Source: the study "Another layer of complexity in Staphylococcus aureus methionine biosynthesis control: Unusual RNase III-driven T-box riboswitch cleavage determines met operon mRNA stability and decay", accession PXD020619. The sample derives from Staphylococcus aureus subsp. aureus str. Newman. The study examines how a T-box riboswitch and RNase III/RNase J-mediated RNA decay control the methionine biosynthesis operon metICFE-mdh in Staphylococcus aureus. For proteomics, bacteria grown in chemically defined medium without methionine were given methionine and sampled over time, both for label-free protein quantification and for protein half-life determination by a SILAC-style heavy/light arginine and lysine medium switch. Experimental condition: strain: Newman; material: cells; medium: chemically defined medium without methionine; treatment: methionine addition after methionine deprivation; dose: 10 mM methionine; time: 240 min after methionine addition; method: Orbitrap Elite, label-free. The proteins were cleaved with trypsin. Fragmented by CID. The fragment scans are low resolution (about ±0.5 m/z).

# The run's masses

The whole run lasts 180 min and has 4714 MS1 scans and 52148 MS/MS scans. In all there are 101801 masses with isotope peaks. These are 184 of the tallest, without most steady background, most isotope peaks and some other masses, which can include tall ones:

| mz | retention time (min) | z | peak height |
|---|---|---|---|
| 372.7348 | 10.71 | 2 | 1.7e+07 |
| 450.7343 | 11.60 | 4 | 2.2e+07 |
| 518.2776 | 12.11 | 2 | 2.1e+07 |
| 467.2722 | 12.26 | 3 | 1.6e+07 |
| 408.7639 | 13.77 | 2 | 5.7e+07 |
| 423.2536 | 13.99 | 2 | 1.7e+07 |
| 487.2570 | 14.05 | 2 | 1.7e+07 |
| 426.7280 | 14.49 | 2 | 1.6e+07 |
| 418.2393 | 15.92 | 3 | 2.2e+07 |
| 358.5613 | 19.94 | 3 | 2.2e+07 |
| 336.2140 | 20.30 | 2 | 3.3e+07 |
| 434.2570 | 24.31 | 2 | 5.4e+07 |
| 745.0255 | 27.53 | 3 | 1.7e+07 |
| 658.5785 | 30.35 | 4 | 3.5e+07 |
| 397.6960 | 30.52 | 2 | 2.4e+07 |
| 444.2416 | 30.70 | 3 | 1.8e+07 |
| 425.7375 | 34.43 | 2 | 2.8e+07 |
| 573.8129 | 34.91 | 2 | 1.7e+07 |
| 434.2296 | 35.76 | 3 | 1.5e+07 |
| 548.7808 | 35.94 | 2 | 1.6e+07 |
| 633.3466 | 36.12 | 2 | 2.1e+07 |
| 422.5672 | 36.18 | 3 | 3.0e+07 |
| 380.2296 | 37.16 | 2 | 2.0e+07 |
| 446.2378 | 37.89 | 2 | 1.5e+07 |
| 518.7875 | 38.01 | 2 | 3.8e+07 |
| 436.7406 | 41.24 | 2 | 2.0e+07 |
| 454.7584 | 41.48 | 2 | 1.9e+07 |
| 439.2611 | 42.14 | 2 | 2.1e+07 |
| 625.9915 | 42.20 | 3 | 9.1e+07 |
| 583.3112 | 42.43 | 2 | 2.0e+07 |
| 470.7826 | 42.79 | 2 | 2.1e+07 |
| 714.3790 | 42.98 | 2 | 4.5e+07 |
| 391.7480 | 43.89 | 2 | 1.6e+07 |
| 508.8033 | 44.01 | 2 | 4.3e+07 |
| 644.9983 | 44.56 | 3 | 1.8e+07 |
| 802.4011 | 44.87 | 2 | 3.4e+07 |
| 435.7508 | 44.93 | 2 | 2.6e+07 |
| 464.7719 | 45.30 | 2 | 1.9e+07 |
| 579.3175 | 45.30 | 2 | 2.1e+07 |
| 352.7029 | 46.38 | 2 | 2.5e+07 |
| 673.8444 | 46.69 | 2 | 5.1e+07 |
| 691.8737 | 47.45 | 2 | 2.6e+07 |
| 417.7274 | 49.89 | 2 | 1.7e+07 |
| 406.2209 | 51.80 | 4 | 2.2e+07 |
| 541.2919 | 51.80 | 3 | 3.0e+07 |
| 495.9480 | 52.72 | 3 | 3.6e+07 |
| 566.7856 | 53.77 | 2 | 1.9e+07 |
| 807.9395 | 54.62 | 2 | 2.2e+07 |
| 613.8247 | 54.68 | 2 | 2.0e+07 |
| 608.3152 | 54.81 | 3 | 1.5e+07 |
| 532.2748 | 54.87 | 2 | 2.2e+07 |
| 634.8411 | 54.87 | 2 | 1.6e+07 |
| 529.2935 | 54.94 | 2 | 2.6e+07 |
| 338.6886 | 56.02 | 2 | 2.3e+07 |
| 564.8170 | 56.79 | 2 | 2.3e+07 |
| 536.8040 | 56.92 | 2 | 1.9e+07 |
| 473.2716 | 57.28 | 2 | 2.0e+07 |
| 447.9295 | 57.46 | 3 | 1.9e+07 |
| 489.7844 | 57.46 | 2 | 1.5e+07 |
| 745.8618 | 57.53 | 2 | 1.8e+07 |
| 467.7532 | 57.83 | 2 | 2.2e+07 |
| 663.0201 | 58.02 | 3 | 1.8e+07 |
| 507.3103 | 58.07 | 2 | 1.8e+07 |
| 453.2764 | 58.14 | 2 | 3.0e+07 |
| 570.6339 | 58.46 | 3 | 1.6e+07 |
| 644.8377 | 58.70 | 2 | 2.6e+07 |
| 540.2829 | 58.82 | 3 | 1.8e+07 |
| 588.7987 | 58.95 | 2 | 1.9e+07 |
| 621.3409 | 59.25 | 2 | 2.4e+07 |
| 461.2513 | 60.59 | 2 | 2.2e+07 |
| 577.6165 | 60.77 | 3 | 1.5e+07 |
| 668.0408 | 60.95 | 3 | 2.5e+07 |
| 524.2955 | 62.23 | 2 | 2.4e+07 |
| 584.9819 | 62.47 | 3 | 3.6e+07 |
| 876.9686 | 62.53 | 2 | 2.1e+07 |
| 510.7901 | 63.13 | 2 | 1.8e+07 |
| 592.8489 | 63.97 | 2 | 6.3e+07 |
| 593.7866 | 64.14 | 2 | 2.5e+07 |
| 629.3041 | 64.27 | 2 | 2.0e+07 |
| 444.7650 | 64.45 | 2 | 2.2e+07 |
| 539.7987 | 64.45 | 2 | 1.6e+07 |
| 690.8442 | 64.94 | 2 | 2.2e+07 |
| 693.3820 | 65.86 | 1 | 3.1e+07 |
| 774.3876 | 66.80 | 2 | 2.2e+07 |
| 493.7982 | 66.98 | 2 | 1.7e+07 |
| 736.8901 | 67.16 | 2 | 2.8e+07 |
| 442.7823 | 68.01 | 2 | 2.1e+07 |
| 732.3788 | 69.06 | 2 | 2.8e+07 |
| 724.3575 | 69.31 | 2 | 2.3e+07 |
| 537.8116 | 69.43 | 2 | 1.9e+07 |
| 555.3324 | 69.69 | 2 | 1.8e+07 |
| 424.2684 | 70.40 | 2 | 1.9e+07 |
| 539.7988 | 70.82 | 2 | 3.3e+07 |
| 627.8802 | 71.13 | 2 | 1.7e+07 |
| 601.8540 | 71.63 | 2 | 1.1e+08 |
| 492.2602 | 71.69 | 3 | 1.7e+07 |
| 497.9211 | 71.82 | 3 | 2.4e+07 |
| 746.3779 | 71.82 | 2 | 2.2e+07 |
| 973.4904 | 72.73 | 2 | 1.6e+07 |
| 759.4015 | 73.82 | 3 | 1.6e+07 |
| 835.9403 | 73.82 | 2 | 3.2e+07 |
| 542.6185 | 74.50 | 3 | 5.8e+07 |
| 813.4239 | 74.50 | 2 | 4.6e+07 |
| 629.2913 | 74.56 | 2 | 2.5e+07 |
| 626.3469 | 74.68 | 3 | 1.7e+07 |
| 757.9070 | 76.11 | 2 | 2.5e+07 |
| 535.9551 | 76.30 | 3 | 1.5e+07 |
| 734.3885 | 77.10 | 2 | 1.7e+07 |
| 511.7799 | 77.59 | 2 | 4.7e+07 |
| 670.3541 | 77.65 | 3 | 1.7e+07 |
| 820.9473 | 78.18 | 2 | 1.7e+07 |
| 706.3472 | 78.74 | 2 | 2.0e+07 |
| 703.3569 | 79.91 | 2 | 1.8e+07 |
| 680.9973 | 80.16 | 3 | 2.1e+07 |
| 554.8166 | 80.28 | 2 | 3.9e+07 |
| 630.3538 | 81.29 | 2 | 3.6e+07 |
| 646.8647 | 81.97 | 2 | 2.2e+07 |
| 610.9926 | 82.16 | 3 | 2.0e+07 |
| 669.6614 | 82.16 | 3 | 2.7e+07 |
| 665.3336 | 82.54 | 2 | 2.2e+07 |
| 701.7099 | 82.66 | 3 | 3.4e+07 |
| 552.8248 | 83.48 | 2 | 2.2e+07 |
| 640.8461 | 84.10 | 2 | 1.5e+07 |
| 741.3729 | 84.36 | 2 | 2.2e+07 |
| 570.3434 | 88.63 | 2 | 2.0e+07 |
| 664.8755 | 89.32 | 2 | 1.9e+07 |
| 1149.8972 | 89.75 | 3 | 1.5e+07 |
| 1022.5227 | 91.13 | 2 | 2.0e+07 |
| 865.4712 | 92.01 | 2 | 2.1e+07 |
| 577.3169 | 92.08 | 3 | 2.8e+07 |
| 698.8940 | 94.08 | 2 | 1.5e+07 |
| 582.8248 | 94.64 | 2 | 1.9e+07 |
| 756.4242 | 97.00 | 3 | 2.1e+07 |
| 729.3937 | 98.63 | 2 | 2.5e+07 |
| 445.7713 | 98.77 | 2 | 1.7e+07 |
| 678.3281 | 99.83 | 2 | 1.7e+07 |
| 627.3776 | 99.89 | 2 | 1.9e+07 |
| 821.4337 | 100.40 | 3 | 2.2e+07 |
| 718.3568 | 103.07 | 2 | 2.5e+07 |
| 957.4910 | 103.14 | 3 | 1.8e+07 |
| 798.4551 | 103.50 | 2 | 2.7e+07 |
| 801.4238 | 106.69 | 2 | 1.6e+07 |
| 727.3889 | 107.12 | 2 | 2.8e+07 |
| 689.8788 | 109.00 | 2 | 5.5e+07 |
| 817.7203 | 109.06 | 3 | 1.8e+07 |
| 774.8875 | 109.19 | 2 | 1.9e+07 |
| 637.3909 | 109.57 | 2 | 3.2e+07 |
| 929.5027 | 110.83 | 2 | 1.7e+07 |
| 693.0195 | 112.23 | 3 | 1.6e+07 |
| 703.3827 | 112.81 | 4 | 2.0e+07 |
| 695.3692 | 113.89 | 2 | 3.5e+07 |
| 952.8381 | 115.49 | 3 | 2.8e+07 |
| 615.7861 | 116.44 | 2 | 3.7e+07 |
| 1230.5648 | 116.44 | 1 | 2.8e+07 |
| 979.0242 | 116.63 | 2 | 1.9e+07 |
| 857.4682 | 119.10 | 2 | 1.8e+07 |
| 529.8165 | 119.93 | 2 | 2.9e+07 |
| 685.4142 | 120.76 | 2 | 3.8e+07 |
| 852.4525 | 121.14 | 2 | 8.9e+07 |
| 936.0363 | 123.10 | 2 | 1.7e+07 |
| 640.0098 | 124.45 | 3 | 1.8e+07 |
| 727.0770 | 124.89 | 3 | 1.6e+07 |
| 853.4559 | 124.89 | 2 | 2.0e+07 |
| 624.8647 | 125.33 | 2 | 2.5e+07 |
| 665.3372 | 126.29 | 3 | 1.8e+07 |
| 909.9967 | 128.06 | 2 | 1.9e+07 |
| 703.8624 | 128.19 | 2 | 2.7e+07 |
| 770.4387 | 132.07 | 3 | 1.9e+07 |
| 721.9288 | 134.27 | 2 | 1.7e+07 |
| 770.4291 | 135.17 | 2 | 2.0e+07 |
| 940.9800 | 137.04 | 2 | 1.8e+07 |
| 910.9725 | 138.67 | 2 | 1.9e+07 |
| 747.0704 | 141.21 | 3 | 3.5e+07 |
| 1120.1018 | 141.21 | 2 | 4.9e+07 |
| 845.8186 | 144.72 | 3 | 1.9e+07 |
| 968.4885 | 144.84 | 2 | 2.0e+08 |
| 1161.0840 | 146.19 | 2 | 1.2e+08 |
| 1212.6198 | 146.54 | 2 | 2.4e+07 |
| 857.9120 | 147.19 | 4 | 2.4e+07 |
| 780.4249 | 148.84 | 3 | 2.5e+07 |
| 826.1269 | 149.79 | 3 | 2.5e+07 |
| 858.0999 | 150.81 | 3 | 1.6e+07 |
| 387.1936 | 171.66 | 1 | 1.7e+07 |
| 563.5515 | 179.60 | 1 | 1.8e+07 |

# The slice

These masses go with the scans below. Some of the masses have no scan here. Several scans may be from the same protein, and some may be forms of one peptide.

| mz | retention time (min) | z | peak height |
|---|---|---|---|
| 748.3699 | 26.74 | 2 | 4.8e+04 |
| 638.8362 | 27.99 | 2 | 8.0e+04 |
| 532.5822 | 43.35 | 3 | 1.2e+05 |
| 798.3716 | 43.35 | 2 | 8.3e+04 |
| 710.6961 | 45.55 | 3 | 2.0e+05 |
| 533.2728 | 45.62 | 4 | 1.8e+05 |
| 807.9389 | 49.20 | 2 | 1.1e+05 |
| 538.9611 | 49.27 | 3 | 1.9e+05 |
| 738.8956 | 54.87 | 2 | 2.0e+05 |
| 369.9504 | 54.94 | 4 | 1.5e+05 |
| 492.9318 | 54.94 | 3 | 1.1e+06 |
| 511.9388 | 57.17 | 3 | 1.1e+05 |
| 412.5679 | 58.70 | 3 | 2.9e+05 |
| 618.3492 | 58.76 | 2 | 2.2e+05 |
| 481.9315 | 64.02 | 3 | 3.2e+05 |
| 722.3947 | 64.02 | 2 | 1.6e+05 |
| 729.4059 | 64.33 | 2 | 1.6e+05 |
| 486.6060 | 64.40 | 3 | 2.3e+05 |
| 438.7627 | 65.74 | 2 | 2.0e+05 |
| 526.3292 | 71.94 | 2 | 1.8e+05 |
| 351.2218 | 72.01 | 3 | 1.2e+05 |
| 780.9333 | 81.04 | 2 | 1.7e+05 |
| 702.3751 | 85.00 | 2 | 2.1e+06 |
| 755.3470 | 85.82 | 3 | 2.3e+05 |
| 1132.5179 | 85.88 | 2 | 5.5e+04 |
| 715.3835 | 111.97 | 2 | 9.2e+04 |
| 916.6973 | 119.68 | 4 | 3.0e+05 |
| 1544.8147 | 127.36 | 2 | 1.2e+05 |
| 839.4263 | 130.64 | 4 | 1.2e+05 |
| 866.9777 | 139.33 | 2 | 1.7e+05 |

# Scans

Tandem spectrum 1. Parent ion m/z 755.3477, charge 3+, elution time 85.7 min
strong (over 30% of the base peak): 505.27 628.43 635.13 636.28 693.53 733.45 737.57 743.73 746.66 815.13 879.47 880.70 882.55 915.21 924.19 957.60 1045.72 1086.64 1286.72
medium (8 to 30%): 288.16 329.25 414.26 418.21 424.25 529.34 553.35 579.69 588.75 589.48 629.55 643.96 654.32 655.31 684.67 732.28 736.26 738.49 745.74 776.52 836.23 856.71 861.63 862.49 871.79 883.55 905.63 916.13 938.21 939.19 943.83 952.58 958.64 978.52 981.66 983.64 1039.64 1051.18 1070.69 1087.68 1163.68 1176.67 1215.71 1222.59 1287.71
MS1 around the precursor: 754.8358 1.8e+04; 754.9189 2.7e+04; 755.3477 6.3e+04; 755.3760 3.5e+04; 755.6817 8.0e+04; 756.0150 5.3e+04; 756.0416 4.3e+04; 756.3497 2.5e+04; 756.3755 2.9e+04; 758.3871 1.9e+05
Interpreted peaks:
880.70 b16 2+
505.27 y5
924.19 b17 2+
1286.72 b12
636.28 y6
879.47 y8
915.21 b17-H2O 2+
1045.72 b20 2+
693.53 b13 2+
815.13 b15 2+
643.96 b12 2+
1287.71 b12 iso1
952.58 b18 2+
978.52 y9
418.21 y4
862.49 y8-NH3
983.64 b9
424.25 b5-H2O
414.26 a5
1070.69 b10
732.28 y7-H2O
Best match: DVGLGHYQLSSEVENMSGGER [99%]

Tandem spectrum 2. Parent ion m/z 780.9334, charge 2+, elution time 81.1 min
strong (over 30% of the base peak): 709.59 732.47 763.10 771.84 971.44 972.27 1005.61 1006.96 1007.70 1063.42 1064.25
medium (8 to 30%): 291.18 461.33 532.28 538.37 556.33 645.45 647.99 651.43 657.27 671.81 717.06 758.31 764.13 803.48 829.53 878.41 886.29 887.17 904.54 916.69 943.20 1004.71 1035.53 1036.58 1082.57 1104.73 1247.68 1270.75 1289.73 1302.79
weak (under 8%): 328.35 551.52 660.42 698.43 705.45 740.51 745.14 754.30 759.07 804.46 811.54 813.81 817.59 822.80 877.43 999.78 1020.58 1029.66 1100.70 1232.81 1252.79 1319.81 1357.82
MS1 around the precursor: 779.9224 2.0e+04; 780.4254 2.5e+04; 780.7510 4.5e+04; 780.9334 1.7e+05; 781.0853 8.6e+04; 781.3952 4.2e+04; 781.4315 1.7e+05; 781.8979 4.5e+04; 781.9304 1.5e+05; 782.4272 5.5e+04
Interpreted peaks:
1005.61 y11
771.84 p-H2O 2+
732.47 y8
1104.73 y12
904.54 y10
803.48 y9
758.31 b8
1270.75 b14
461.33 y5
829.53 b9
645.45 y7
532.28 y6
291.18 y3
651.43 y14-H2O 2+
1302.79 y14-NH3
556.33 b6
657.27 b7
1082.57 b12-H2O
717.06 y15 2+
538.37 b6-H2O
1252.79 b14-H2O
811.54 b9-H2O
1100.70 b12
1357.82 b15
1029.66 b11
660.42 y14 2+
1232.81 y13
740.51 b8-H2O
1319.81 y14
804.46 y9 iso1
Best match: GALSQVTTASLAGISGK [99%]

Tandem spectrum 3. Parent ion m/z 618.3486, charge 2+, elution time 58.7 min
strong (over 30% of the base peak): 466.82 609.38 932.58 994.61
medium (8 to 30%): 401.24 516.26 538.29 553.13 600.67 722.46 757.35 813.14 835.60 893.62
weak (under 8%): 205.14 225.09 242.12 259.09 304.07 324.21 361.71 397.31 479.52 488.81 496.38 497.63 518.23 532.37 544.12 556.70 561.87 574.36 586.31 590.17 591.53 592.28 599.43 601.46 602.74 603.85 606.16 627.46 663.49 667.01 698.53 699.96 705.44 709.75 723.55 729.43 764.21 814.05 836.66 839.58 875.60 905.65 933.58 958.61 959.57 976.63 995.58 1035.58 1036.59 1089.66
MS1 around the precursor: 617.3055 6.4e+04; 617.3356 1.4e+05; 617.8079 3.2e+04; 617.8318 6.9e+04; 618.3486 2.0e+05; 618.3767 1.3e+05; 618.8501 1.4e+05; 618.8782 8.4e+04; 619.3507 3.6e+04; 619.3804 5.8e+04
Interpreted peaks:
466.82 y8 2+ or b9 2+
932.58 y8
722.46 y6
516.26 y9 2+
538.29 y4
835.60 y7 or b8
401.24 y3 or b4
496.38 b5-H2O
698.53 b7
705.44 y6-NH3
361.71 y6 2+
933.58 y8 iso1
599.43 a6
627.46 b6
205.14 b2
723.55 y6 iso1
Best match: GFVPIIAHPER [99%]

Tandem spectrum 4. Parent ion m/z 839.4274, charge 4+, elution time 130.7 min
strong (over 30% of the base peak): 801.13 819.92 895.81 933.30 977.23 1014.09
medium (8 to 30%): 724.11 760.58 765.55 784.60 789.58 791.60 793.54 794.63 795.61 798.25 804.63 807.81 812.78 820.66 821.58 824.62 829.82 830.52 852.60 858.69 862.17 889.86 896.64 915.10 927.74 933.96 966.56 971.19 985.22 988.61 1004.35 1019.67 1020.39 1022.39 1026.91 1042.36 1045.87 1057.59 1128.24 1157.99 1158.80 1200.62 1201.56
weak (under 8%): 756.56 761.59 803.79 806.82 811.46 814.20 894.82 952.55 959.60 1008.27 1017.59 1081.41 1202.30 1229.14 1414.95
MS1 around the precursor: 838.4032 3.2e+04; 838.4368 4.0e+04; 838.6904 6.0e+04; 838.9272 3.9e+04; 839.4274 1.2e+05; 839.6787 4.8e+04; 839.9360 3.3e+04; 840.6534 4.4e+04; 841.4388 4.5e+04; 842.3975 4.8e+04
Interpreted peaks:
819.92 b14 2+
977.23 y25 3+
895.81 y23 3+
1057.59 y18 2+ or y27 3+
830.52 y14 2+
791.60 y6
985.22 b18 2+
1081.41 y28 3+
Best match: LAIQMIENNLTHFIGSDAHN[Deamidated]TEIRPFLMK [35%]; LAIQMIEN[Deamidated]NLTHFIGSDAHNTEIRPFLMK [15%]; LAIQMIENN[Deamidated]LTHFIGSDAHNTEIRPFLMK [15%]; LAIQ[Deamidated]MIENNLTHFIGSDAHNTEIRPFLMK [5%]

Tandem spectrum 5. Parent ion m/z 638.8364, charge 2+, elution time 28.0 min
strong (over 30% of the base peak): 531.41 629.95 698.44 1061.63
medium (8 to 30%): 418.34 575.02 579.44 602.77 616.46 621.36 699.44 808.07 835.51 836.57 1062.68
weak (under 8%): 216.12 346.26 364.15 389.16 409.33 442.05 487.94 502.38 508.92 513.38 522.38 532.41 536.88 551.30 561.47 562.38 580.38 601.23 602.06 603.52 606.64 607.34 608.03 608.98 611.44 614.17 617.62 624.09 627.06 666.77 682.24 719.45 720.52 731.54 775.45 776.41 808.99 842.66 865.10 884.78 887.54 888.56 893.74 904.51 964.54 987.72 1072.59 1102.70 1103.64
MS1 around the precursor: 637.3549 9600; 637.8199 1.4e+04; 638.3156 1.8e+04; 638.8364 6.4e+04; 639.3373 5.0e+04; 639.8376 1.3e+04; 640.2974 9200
Interpreted peaks:
531.41 y9 2+
629.95 p-H2O 2+
1061.63 y9
698.44 y6
579.44 b5
575.02 y10 2+
835.51 y7
418.34 y7 2+
1062.68 y9 iso1
699.44 y6 iso1
580.38 b5 iso1
1102.70 b10
216.12 b2
964.54 y8
551.30 a5
502.38 y4
888.56 b8
389.16 y3
1103.64 b10 iso1
Best match: [Carbamidomethyl]-ASPEHPVLVDR [65%]

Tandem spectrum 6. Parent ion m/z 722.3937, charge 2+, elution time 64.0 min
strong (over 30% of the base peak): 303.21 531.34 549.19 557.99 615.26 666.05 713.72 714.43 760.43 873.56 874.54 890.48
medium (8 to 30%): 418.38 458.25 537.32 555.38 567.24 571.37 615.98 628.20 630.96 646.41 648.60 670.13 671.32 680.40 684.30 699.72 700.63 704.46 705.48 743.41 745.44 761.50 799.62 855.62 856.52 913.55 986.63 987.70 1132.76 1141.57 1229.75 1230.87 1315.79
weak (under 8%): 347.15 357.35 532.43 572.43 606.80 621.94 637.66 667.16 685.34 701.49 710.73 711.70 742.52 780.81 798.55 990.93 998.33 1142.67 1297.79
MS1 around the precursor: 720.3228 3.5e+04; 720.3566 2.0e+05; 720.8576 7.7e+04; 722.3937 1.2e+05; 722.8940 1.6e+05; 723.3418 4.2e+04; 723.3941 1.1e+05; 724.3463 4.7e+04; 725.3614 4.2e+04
Interpreted peaks:
873.56 y7
713.72 p-H2O 2+
760.43 y6
666.05 y11 2+
557.99 y9 2+
615.26 y10 2+
874.54 y7 iso1
531.34 y4
303.21 y2
986.63 y8
761.50 y6 iso1
458.25 b4
646.41 y5
1141.57 b10
987.70 y8 iso1
571.37 b5
913.55 b8
684.30 b6
1229.75 y10
743.41 y6-NH3
418.38 y3
856.52 y7-NH3
1230.87 y10 iso1
1142.67 b10 iso1
532.43 y4 iso1
1297.79 b11
798.55 b7
742.52 y6-H2O
572.43 b5 iso1
685.34 b6 iso1
Best match: ITDQILNDIDRK [99%]

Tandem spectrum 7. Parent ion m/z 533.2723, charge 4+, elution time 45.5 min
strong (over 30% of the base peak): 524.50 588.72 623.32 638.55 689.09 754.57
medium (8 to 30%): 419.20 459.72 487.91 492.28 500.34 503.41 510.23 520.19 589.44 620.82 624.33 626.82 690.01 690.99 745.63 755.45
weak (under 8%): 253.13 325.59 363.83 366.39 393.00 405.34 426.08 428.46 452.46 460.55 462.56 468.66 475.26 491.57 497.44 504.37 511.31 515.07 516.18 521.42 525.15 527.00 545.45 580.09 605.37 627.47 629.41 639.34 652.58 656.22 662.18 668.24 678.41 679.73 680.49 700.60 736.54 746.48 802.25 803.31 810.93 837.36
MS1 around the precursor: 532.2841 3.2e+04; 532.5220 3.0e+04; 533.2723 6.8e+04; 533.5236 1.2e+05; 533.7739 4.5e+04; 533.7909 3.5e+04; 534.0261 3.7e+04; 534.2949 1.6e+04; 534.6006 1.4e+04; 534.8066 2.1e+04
Interpreted peaks:
689.09 y12 2+
754.57 y13 2+
588.72 y10 2+
638.55 y11 2+
623.32 b6
503.41 y13 3+
510.23 b5
459.72 y12 3+
626.82 y17 3+
487.91 y8 2+
624.33 b6 iso1
492.28 b5-H2O
511.31 b5 iso1
253.13 b2
Best match: DHGTVLMTVSDKDKEEVVK [99%]

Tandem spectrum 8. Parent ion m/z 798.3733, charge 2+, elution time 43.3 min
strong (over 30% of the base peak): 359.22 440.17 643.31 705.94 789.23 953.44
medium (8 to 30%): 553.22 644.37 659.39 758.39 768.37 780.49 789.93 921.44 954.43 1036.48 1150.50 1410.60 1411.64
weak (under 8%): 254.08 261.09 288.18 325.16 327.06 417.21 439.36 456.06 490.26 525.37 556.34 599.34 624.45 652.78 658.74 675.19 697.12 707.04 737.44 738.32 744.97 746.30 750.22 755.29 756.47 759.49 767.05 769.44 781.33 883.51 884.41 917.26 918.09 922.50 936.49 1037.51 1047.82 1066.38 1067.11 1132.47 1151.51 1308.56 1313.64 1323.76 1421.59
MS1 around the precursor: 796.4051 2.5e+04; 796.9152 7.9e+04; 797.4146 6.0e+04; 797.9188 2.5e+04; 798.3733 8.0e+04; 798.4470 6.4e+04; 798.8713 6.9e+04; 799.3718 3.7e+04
Interpreted peaks:
705.94 y11 2+
643.31 y5
789.23 p-H2O 2+
953.44 b8
1150.50 y9
1410.60 y11
921.44 y7
758.39 y6
644.37 y5 iso1
1411.64 y11 iso1
1036.48 y8
954.43 b8 iso1
1308.56 b11
922.50 y7 iso1
1132.47 y9-H2O
1313.64 y10
288.18 y2
675.19 b6
1037.51 y8 iso1
936.49 b8-NH3
759.49 y6 iso1
1421.59 b12
417.21 y3
Best match: GKPYNDYDPEELR [99%]

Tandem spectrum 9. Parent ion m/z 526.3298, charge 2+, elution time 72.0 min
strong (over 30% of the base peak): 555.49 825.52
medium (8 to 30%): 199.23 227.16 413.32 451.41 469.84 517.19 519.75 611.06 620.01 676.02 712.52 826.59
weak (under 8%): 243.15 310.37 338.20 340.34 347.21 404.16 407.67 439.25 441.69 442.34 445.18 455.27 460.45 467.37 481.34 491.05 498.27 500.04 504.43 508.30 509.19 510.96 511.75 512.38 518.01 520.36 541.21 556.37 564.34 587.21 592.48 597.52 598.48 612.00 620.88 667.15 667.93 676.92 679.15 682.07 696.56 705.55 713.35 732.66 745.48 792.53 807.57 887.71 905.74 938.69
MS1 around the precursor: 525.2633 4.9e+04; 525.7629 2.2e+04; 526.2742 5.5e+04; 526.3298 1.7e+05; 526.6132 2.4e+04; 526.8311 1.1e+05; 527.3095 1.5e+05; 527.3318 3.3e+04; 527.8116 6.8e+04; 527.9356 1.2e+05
Interpreted peaks:
825.52 y7
413.32 y7 2+
199.23 a2
469.84 y8 2+
712.52 y6
227.16 b2
517.19 p-H2O 2+
826.59 y7 iso1
442.34 y4-H2O
597.52 y5
705.55 b6
347.21 y3
807.57 y7-H2O
905.74 b8
938.69 y8
243.15 y2-NH3
460.45 y4
455.27 b4
792.53 b7
592.48 b5
340.34 b3
713.35 y6 iso1
598.48 y5 iso1
Best match: IILDHISLK [99%]

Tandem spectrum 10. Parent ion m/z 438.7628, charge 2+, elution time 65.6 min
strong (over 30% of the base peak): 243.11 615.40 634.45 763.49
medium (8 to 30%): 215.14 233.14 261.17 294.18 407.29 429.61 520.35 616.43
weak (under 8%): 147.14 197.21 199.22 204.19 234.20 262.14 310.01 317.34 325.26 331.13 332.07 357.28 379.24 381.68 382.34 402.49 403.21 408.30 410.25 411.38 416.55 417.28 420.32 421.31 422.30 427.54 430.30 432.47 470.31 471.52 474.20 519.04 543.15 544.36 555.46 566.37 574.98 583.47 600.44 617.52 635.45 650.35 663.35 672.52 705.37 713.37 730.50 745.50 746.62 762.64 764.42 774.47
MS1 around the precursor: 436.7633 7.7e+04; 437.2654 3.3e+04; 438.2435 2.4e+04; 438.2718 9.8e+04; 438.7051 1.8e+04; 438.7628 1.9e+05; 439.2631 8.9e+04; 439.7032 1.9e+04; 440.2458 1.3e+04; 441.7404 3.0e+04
Interpreted peaks:
634.45 y5
763.49 y6
243.11 b2
215.14 a2
429.61 p-H2O 2+
407.29 y3
261.17 y4 2+
294.18 y2
520.35 y4
357.28 b3
470.31 b4
730.50 b6
635.45 y5 iso1
583.47 b5
713.37 b6-NH3
745.50 y6-H2O
566.37 b5-NH3
408.30 y3 iso1
147.14 y1
746.62 y6-H2O iso1
764.42 y6 iso1
Best match: IENIIFK [99%]

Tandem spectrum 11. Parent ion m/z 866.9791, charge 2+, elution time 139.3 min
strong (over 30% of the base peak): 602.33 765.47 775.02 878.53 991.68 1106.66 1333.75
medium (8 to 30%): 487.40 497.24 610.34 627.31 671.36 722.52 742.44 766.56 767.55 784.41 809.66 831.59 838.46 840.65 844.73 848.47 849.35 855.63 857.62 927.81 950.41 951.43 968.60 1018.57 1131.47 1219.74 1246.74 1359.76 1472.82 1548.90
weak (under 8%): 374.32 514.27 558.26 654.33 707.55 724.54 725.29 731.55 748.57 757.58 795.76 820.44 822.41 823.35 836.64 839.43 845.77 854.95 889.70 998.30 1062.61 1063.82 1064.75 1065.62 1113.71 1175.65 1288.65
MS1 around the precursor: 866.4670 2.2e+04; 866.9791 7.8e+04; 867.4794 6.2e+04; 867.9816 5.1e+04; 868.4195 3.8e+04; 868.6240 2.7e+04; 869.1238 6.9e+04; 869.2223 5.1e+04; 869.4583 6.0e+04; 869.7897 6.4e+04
Interpreted peaks:
1106.66 y9
765.47 y6
878.53 y7
1333.75 y11
775.02 y13 2+
991.68 y8
602.33 y5
1219.74 y10
627.31 b6
855.63 b8
1548.90 y13
968.60 b9
838.46 b8-NH3
766.56 y6 iso1
1472.82 b13
1359.76 b12
831.59 y14 2+
610.34 b6-NH3
487.40 y4
742.44 b7
1246.74 b11
722.52 y12-H2O 2+
497.24 b5-NH3
514.27 b5
731.55 y12 2+
839.43 b8-NH3 iso1
1113.71 b10-H2O
374.32 y3
724.54 b7-H2O
725.29 b7-NH3
748.57 y6-NH3
Best match: AISQNLDILYDLINK [99%]

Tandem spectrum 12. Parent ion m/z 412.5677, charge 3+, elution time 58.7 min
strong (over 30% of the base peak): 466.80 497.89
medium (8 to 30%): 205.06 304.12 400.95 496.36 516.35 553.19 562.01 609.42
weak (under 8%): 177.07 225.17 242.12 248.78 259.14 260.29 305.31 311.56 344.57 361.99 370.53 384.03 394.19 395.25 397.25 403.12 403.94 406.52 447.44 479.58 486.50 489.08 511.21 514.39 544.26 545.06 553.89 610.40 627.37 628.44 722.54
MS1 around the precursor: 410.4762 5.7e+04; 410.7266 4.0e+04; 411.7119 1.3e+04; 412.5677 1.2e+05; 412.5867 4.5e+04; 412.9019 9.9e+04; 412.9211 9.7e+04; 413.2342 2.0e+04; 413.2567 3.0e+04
Same neutral mass as scan 3, at another charge and at about the same time. The peaks in common include that scan's b2, b6, y6 2+ and y9 2+.
Interpreted peaks:
466.80 y8 2+ or b9 2+
516.35 y9 2+
496.36 b5-H2O
400.95 y3 or b4
304.12 y2 or b3
609.42 y5 or b6-H2O
205.06 b2
627.37 b6
177.07 a2
514.39 b5
361.99 y6 2+
628.44 b6 iso1
Best match: GFVPIIAHPER [99%]

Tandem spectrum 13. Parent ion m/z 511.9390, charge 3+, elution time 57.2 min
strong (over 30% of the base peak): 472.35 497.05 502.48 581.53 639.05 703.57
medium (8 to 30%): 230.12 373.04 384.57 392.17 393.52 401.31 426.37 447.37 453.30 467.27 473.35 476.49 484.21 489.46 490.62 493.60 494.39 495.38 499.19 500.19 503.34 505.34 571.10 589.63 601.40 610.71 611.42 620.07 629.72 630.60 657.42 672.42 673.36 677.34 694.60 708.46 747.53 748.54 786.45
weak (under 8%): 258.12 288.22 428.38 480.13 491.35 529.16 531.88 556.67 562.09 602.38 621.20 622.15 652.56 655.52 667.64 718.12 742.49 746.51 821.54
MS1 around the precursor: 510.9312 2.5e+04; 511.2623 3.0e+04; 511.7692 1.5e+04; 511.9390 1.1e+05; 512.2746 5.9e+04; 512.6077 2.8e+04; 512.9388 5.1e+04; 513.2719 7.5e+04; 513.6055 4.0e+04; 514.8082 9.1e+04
Interpreted peaks:
639.05 y10 2+
581.53 y9 2+
703.57 y11 2+
472.35 y4
601.40 y5
748.54 y6
401.31 y3
467.27 b7 2+
657.42 b5
473.35 y4 iso1
786.45 b6
230.12 a2
531.88 b8 2+
288.22 y2
529.16 b4
602.38 y5 iso1
258.12 b2
Best match: [Carbamidomethyl]-AEDRKEFEALLR [80%]

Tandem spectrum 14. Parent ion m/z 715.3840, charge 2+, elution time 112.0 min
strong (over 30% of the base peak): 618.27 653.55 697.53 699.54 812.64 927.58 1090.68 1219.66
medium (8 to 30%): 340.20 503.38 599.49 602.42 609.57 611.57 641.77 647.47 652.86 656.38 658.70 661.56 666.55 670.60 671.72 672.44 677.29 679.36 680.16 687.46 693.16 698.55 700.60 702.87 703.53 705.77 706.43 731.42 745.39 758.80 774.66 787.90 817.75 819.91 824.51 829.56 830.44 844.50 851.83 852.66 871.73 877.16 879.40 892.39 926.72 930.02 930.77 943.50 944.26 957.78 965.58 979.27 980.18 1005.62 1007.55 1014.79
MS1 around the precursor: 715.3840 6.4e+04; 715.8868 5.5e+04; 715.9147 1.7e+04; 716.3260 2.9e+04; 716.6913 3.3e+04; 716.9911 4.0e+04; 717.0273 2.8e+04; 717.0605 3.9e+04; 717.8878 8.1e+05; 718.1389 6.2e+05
Interpreted peaks:
618.27 b5
699.54 y7
927.58 y9
1090.68 y10
1219.66 y11
812.64 y8
706.43 p-H2O 2+
340.20 b3
503.38 b4
731.42 b6
700.60 y7 iso1
602.42 y6
Best match: [Delta:H(2)C(2)]-LAEYDIPAEVVGK [80%]

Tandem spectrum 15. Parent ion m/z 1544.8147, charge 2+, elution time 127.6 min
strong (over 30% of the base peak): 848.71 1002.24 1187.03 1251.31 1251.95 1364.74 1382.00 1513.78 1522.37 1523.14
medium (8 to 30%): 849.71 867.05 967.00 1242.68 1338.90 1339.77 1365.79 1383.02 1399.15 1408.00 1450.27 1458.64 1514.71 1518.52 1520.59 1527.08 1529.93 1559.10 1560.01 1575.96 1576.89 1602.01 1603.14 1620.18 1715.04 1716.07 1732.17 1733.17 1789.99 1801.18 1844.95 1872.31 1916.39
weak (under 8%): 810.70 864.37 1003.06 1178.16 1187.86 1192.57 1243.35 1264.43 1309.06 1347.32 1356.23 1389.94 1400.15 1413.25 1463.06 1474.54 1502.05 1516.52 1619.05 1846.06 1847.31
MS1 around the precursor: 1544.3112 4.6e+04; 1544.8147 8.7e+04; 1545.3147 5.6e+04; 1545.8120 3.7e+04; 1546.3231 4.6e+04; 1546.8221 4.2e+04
Interpreted peaks:
1187.03 y23 2+
1382.00 y13-NH3
1251.31 y24 2+
1002.24 y19 2+
848.71 y8
1338.90 b14-H2O
1399.15 y13
1732.17 y16
1527.08 b16
1383.02 y13-NH3 iso1
1458.64 y28 2+
1602.01 y15-NH3
1408.00 y27 2+
1603.14 y15-NH3 iso1
1733.17 y16 iso1
849.71 y8 iso1
967.00 y18 2+
1620.18 y15 iso1
1619.05 y15
1400.15 y13 iso1
Best match: TATSPEEALANAAEIGYPVVVRPSYVLGGR isolated at M+1 [60%]; TATSPEEALAN[Deamidated]AAEIGYPVVVRPSYVLGGR [30%]

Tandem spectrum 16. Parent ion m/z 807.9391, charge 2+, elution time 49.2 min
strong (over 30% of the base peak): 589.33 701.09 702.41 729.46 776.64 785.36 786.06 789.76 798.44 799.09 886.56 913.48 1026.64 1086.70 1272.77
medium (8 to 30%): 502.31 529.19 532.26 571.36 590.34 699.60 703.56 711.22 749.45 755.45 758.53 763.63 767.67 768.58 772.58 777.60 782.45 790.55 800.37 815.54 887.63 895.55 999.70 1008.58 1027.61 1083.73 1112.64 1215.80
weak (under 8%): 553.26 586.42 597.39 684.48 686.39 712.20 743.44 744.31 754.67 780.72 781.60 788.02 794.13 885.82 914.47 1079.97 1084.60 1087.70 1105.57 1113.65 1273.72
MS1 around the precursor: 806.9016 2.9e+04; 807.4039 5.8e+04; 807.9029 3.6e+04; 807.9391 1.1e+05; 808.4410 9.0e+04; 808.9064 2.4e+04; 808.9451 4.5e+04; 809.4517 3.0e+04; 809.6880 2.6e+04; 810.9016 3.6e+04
Interpreted peaks:
589.33 y7
701.09 y15 2+
702.41 y8
886.56 y10
1026.64 b10
799.09 p-H2O 2+
1272.77 y14
913.48 b9
1086.70 y12
729.46 b7
815.54 y9
999.70 y11
1083.73 b11
532.26 y6
1027.61 b10 iso1
887.63 y10 iso1
758.53 y16 2+
529.19 b5
590.34 y7 iso1
895.55 b9-H2O
571.36 y7-H2O
1008.58 b10-H2O
703.56 y8 iso1
800.37 b8
782.45 b8-H2O
1215.80 y13
1273.72 y14 iso1
684.48 y8-H2O
1084.60 b11 iso1
914.47 b9 iso1
1087.70 y12 iso1
Best match: VDKGESIAIIGPSGSGK [99%]

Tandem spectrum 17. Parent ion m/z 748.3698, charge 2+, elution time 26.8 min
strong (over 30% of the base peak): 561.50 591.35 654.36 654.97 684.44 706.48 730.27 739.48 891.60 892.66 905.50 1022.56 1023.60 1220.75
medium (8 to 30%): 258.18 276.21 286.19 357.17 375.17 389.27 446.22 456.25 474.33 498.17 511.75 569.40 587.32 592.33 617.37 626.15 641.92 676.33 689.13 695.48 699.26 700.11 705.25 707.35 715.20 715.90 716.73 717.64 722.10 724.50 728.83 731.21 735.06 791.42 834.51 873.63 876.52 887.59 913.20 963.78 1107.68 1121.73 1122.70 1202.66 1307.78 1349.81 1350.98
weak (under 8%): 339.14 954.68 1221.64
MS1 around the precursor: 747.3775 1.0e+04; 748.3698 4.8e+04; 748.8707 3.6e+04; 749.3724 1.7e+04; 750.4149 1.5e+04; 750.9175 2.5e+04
Interpreted peaks:
1022.56 y9
891.60 y8
739.48 p-H2O 2+
892.66 y8 iso1
591.35 y5
654.36 y12 2+
905.50 b9
1220.75 b12
1023.60 y9 iso1
706.48 y6
561.50 y10 2+
1121.73 y10
1122.70 y10 iso1
587.32 b6-H2O
626.15 y11 2+
375.17 b4
1349.81 b13
707.35 y6 iso1
474.33 b5
389.27 y3
456.25 b5-H2O
887.59 b9-H2O
1350.98 b13 iso1
834.51 y7
873.63 y8-H2O
1307.78 y12
357.17 b4-H2O
258.18 y2-H2O
446.22 a5 or y8 2+
276.21 y2
705.25 y13 2+
592.33 y5 iso1
1107.68 b11
1202.66 b12-H2O
1221.64 b12 iso1
Best match: STGEVMGKDTTLEK [99%]

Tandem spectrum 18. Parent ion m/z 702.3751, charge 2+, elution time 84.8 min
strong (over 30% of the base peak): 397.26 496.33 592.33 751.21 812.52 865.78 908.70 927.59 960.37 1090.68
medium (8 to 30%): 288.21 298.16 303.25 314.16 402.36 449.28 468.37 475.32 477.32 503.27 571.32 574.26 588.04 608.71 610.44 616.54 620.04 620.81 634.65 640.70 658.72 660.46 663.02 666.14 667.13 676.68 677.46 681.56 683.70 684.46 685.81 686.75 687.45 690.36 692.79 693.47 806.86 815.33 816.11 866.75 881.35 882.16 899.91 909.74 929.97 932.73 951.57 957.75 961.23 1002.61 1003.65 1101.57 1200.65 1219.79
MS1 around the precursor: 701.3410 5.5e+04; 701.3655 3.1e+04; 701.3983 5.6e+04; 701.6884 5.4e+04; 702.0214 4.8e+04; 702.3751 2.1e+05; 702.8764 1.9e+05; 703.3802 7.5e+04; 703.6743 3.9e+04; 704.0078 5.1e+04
Interpreted peaks:
927.59 y9
1090.68 y10
812.52 y8
592.33 b5
1219.79 y11
687.45 b6-H2O
1200.65 b11
574.26 b5-H2O
314.16 b3
610.44 y11 2+
693.47 p-H2O 2+
402.36 y4
677.46 a6
303.25 y3
477.32 b4
1101.57 b10
1002.61 b9
449.28 a4
Best match: LAEYDIPAEVVGK [99%]

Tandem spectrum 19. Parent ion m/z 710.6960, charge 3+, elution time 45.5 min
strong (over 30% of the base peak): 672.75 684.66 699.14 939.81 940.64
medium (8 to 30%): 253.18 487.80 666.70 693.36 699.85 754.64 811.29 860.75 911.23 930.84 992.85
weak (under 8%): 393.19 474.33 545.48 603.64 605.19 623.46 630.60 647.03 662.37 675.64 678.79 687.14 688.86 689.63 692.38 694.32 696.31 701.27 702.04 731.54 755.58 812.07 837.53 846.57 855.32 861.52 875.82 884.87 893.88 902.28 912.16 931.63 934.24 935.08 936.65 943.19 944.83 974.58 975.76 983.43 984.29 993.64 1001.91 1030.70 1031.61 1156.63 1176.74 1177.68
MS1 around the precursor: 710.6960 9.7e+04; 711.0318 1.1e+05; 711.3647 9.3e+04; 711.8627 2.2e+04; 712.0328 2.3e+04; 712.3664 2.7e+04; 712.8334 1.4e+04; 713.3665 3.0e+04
The same neutral mass as scan 7, in a different charge state and at about the same time. The peaks in common include that scan's b2, b6, y8 2+ and y13 2+.
Interpreted peaks:
939.81 y17 2+
672.75 y18 3+
911.23 y16 2+
811.29 y14 2+
992.85 b18 2+
860.75 y15 2+
930.84 y17-H2O 2+
253.18 b2
487.80 y8 2+
754.64 y13 2+
666.70 y18-H2O 3+
943.19 b17 2+
731.54 y6
623.46 b6
1176.74 y10
846.57 y7
837.53 b8-H2O
974.58 y8
1177.68 y10 iso1
474.33 y4
545.48 y9 2+
1156.63 b11
Best match: DHGTVLMTVSDKDKEEVVK [99%]

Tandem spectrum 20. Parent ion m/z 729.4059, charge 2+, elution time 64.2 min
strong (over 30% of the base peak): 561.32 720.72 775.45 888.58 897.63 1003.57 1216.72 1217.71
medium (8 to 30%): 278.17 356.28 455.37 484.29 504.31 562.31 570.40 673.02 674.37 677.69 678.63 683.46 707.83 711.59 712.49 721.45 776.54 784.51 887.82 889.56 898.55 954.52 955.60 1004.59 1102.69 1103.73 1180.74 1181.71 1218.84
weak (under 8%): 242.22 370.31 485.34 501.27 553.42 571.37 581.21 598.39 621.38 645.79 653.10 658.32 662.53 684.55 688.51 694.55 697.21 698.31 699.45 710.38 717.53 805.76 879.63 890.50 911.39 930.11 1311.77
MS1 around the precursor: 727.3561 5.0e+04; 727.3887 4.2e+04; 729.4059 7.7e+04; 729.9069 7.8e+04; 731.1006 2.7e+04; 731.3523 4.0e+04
Interpreted peaks:
1216.72 y11
1003.57 y9
1217.71 y11 iso1
888.58 y8
775.45 y7
561.32 y5
720.72 p-H2O 2+
897.63 b8
1004.59 y9 iso1
1102.69 y10
683.46 b6
570.40 b5
673.02 y12 2+
674.37 y6
889.56 y8 iso1
954.52 b9
455.37 b4
504.31 y4
1180.74 b11
776.54 y7 iso1
1103.73 y10 iso1
898.55 b8 iso1
356.28 b3
1181.71 b11 iso1
562.31 y5 iso1
784.51 b7
955.60 b9 iso1
278.17 y2
879.63 b8-H2O
684.55 b6 iso1
242.22 b2
553.42 b5-NH3
1311.77 b12
571.37 b5 iso1
Best match: LKNVDITLGPEMK [99%]

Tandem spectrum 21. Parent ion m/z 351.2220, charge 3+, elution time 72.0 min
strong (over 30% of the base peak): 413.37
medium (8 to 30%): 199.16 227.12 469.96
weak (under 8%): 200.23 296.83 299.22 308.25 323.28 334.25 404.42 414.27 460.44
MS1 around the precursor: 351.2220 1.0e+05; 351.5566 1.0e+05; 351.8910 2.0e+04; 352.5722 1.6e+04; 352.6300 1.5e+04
The same neutral mass as scan 9, at another charge and at about the same time. The peaks in common include scan 9's b2, y7 2+ and y8 2+.
Interpreted peaks:
413.37 y7 2+
469.96 y8 2+
199.16 a2
227.12 b2
404.42 y7-H2O 2+
Best match: IILDHISLK [99%]

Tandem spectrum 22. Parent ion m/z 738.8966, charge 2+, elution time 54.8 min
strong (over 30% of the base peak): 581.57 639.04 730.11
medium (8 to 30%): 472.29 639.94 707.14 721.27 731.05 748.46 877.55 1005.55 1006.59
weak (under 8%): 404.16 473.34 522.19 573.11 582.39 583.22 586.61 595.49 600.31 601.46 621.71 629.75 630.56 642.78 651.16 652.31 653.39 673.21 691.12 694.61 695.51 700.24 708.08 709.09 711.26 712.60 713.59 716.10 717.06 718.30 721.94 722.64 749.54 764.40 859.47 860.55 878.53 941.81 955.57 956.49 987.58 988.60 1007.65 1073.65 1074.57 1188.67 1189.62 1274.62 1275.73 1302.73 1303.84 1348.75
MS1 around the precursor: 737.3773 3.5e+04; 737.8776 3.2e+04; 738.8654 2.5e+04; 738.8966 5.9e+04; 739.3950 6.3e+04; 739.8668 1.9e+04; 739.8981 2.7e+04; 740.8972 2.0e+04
Interpreted peaks:
639.04 y10 2+
581.57 y9 2+
730.11 p-H2O 2+
1005.55 b8 or y8
472.29 b4 or y4
748.46 y6
877.55 y7
1302.73 b11
600.31 b5
1303.84 b11 iso1
749.54 y6 iso1
878.53 y7 iso1
1189.62 b10
601.46 y5
Best match: AEDRKEFEALLR [99%]

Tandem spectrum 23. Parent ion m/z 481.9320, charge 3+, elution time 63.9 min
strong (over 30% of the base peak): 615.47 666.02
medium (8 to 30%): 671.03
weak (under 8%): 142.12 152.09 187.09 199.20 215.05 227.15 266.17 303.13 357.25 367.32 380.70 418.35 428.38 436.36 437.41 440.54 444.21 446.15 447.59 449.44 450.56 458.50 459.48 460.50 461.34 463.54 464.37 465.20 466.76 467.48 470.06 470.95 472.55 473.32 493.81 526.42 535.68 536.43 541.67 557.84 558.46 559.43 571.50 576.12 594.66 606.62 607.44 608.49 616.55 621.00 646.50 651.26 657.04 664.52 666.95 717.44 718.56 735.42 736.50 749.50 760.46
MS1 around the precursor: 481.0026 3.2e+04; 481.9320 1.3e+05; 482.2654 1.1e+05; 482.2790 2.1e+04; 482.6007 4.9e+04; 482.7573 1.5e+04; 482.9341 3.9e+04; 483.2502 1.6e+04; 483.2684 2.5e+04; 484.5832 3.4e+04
Same neutral mass as scan 6, in a different charge state and at about the same time. Recurring here: that scan's y2, y5, y9 2+, y10 2+ and y11 2+.
Interpreted peaks:
615.47 y10 2+
666.02 y11 2+
557.84 y9 2+
215.05 b2
437.41 y7 2+
187.09 a2
493.81 y8 2+
303.13 y2
646.50 y5
380.70 y6 2+
Best match: ITDQILNDIDRK [99%]

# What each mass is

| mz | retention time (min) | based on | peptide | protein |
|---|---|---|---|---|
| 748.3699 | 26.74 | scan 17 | STGEVMGKDTTLEK | carB |
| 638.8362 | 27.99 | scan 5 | [Carbamidomethyl]-ASPEHPVLVDR (uncertain) | carB, if the peptide is right |
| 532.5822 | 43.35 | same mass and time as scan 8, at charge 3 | GKPYNDYDPEELR | ABC transporter, ATP-binding protein (A0A0H3KAB0) |
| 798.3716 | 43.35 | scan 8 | GKPYNDYDPEELR | ABC transporter, ATP-binding protein (A0A0H3KAB0) |
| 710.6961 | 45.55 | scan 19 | DHGTVLMTVSDKDKEEVVK | carB |
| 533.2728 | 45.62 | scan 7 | DHGTVLMTVSDKDKEEVVK | carB |
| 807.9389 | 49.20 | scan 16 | VDKGESIAIIGPSGSGK | ABC transporter, ATP-binding protein (A0A0H3KAB0) |
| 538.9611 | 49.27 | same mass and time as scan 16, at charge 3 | VDKGESIAIIGPSGSGK | ABC transporter, ATP-binding protein (A0A0H3KAB0) |
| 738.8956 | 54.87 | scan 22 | AEDRKEFEALLR | carB |
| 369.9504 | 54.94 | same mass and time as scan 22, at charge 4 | AEDRKEFEALLR | carB |
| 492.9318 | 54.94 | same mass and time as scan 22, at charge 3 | AEDRKEFEALLR | carB |
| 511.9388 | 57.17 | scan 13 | [Carbamidomethyl]-AEDRKEFEALLR (uncertain) | carB, if the peptide is right |
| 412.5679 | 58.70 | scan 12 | GFVPIIAHPER | cap8C |
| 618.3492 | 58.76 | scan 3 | GFVPIIAHPER | cap8C |
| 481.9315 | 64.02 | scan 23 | ITDQILNDIDRK | cap8C |
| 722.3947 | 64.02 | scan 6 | ITDQILNDIDRK | cap8C |
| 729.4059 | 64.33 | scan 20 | LKNVDITLGPEMK | carB |
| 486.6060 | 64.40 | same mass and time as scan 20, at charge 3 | LKNVDITLGPEMK | carB |
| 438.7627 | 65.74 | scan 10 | IENIIFK | ABC transporter, ATP-binding protein (A0A0H3KAB0) |
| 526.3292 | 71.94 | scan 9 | IILDHISLK | ABC transporter, ATP-binding protein (A0A0H3KAB0) |
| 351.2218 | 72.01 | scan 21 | IILDHISLK | ABC transporter, ATP-binding protein (A0A0H3KAB0) |
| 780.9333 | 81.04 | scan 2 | GALSQVTTASLAGISGK | cap8C |
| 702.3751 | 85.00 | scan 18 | LAEYDIPAEVVGK | carB |
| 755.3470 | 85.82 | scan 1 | DVGLGHYQLSSEVENMSGGER | ABC transporter, ATP-binding protein (A0A0H3KAB0) |
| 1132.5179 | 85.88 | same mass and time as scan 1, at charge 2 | DVGLGHYQLSSEVENMSGGER | ABC transporter, ATP-binding protein (A0A0H3KAB0) |
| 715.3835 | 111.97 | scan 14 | [Delta:H(2)C(2)]-LAEYDIPAEVVGK (uncertain) | carB, if the peptide is right |
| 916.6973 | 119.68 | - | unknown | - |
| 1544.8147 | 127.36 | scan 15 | TATSPEEALANAAEIGYPVVVRPSYVLGGR isolated at M+1 (uncertain) | carB |
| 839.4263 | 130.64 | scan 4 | LAIQMIENNLTHFIGSDAHN[Deamidated]TEIRPFLMK (only a guess) | cap8C, if the peptide is right |
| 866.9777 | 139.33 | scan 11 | AISQNLDILYDLINK | cap8C |

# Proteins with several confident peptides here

- Scans 1, 8, 9, 10, 16 and 21: 5 peptides of ABC transporter, ATP-binding protein (NWMN_2353, A0A0H3KAB0). These scans cover residues 16-41, 63-75, 118-138 and 171-177 of its 220 residues.
- Scans 2, 3, 6, 11, 12 and 23: 4 peptides of Tyrosine-protein phosphatase (cap8C, P72369). These scans cover residues 83-94, 129-139 and 142-173 of its 254 residues. Scan 4 may belong here too.
- Scans 7, 15, 17, 18, 19, 20 and 22: 6 peptides of Carbamoyl phosphate synthase large chain (carB, A6QGA4). These scans cover residues 664-675, 686-715, 893-919, 934-952 and 974-986 of its 1057 residues. Scans 5, 13 and 14 may belong here too.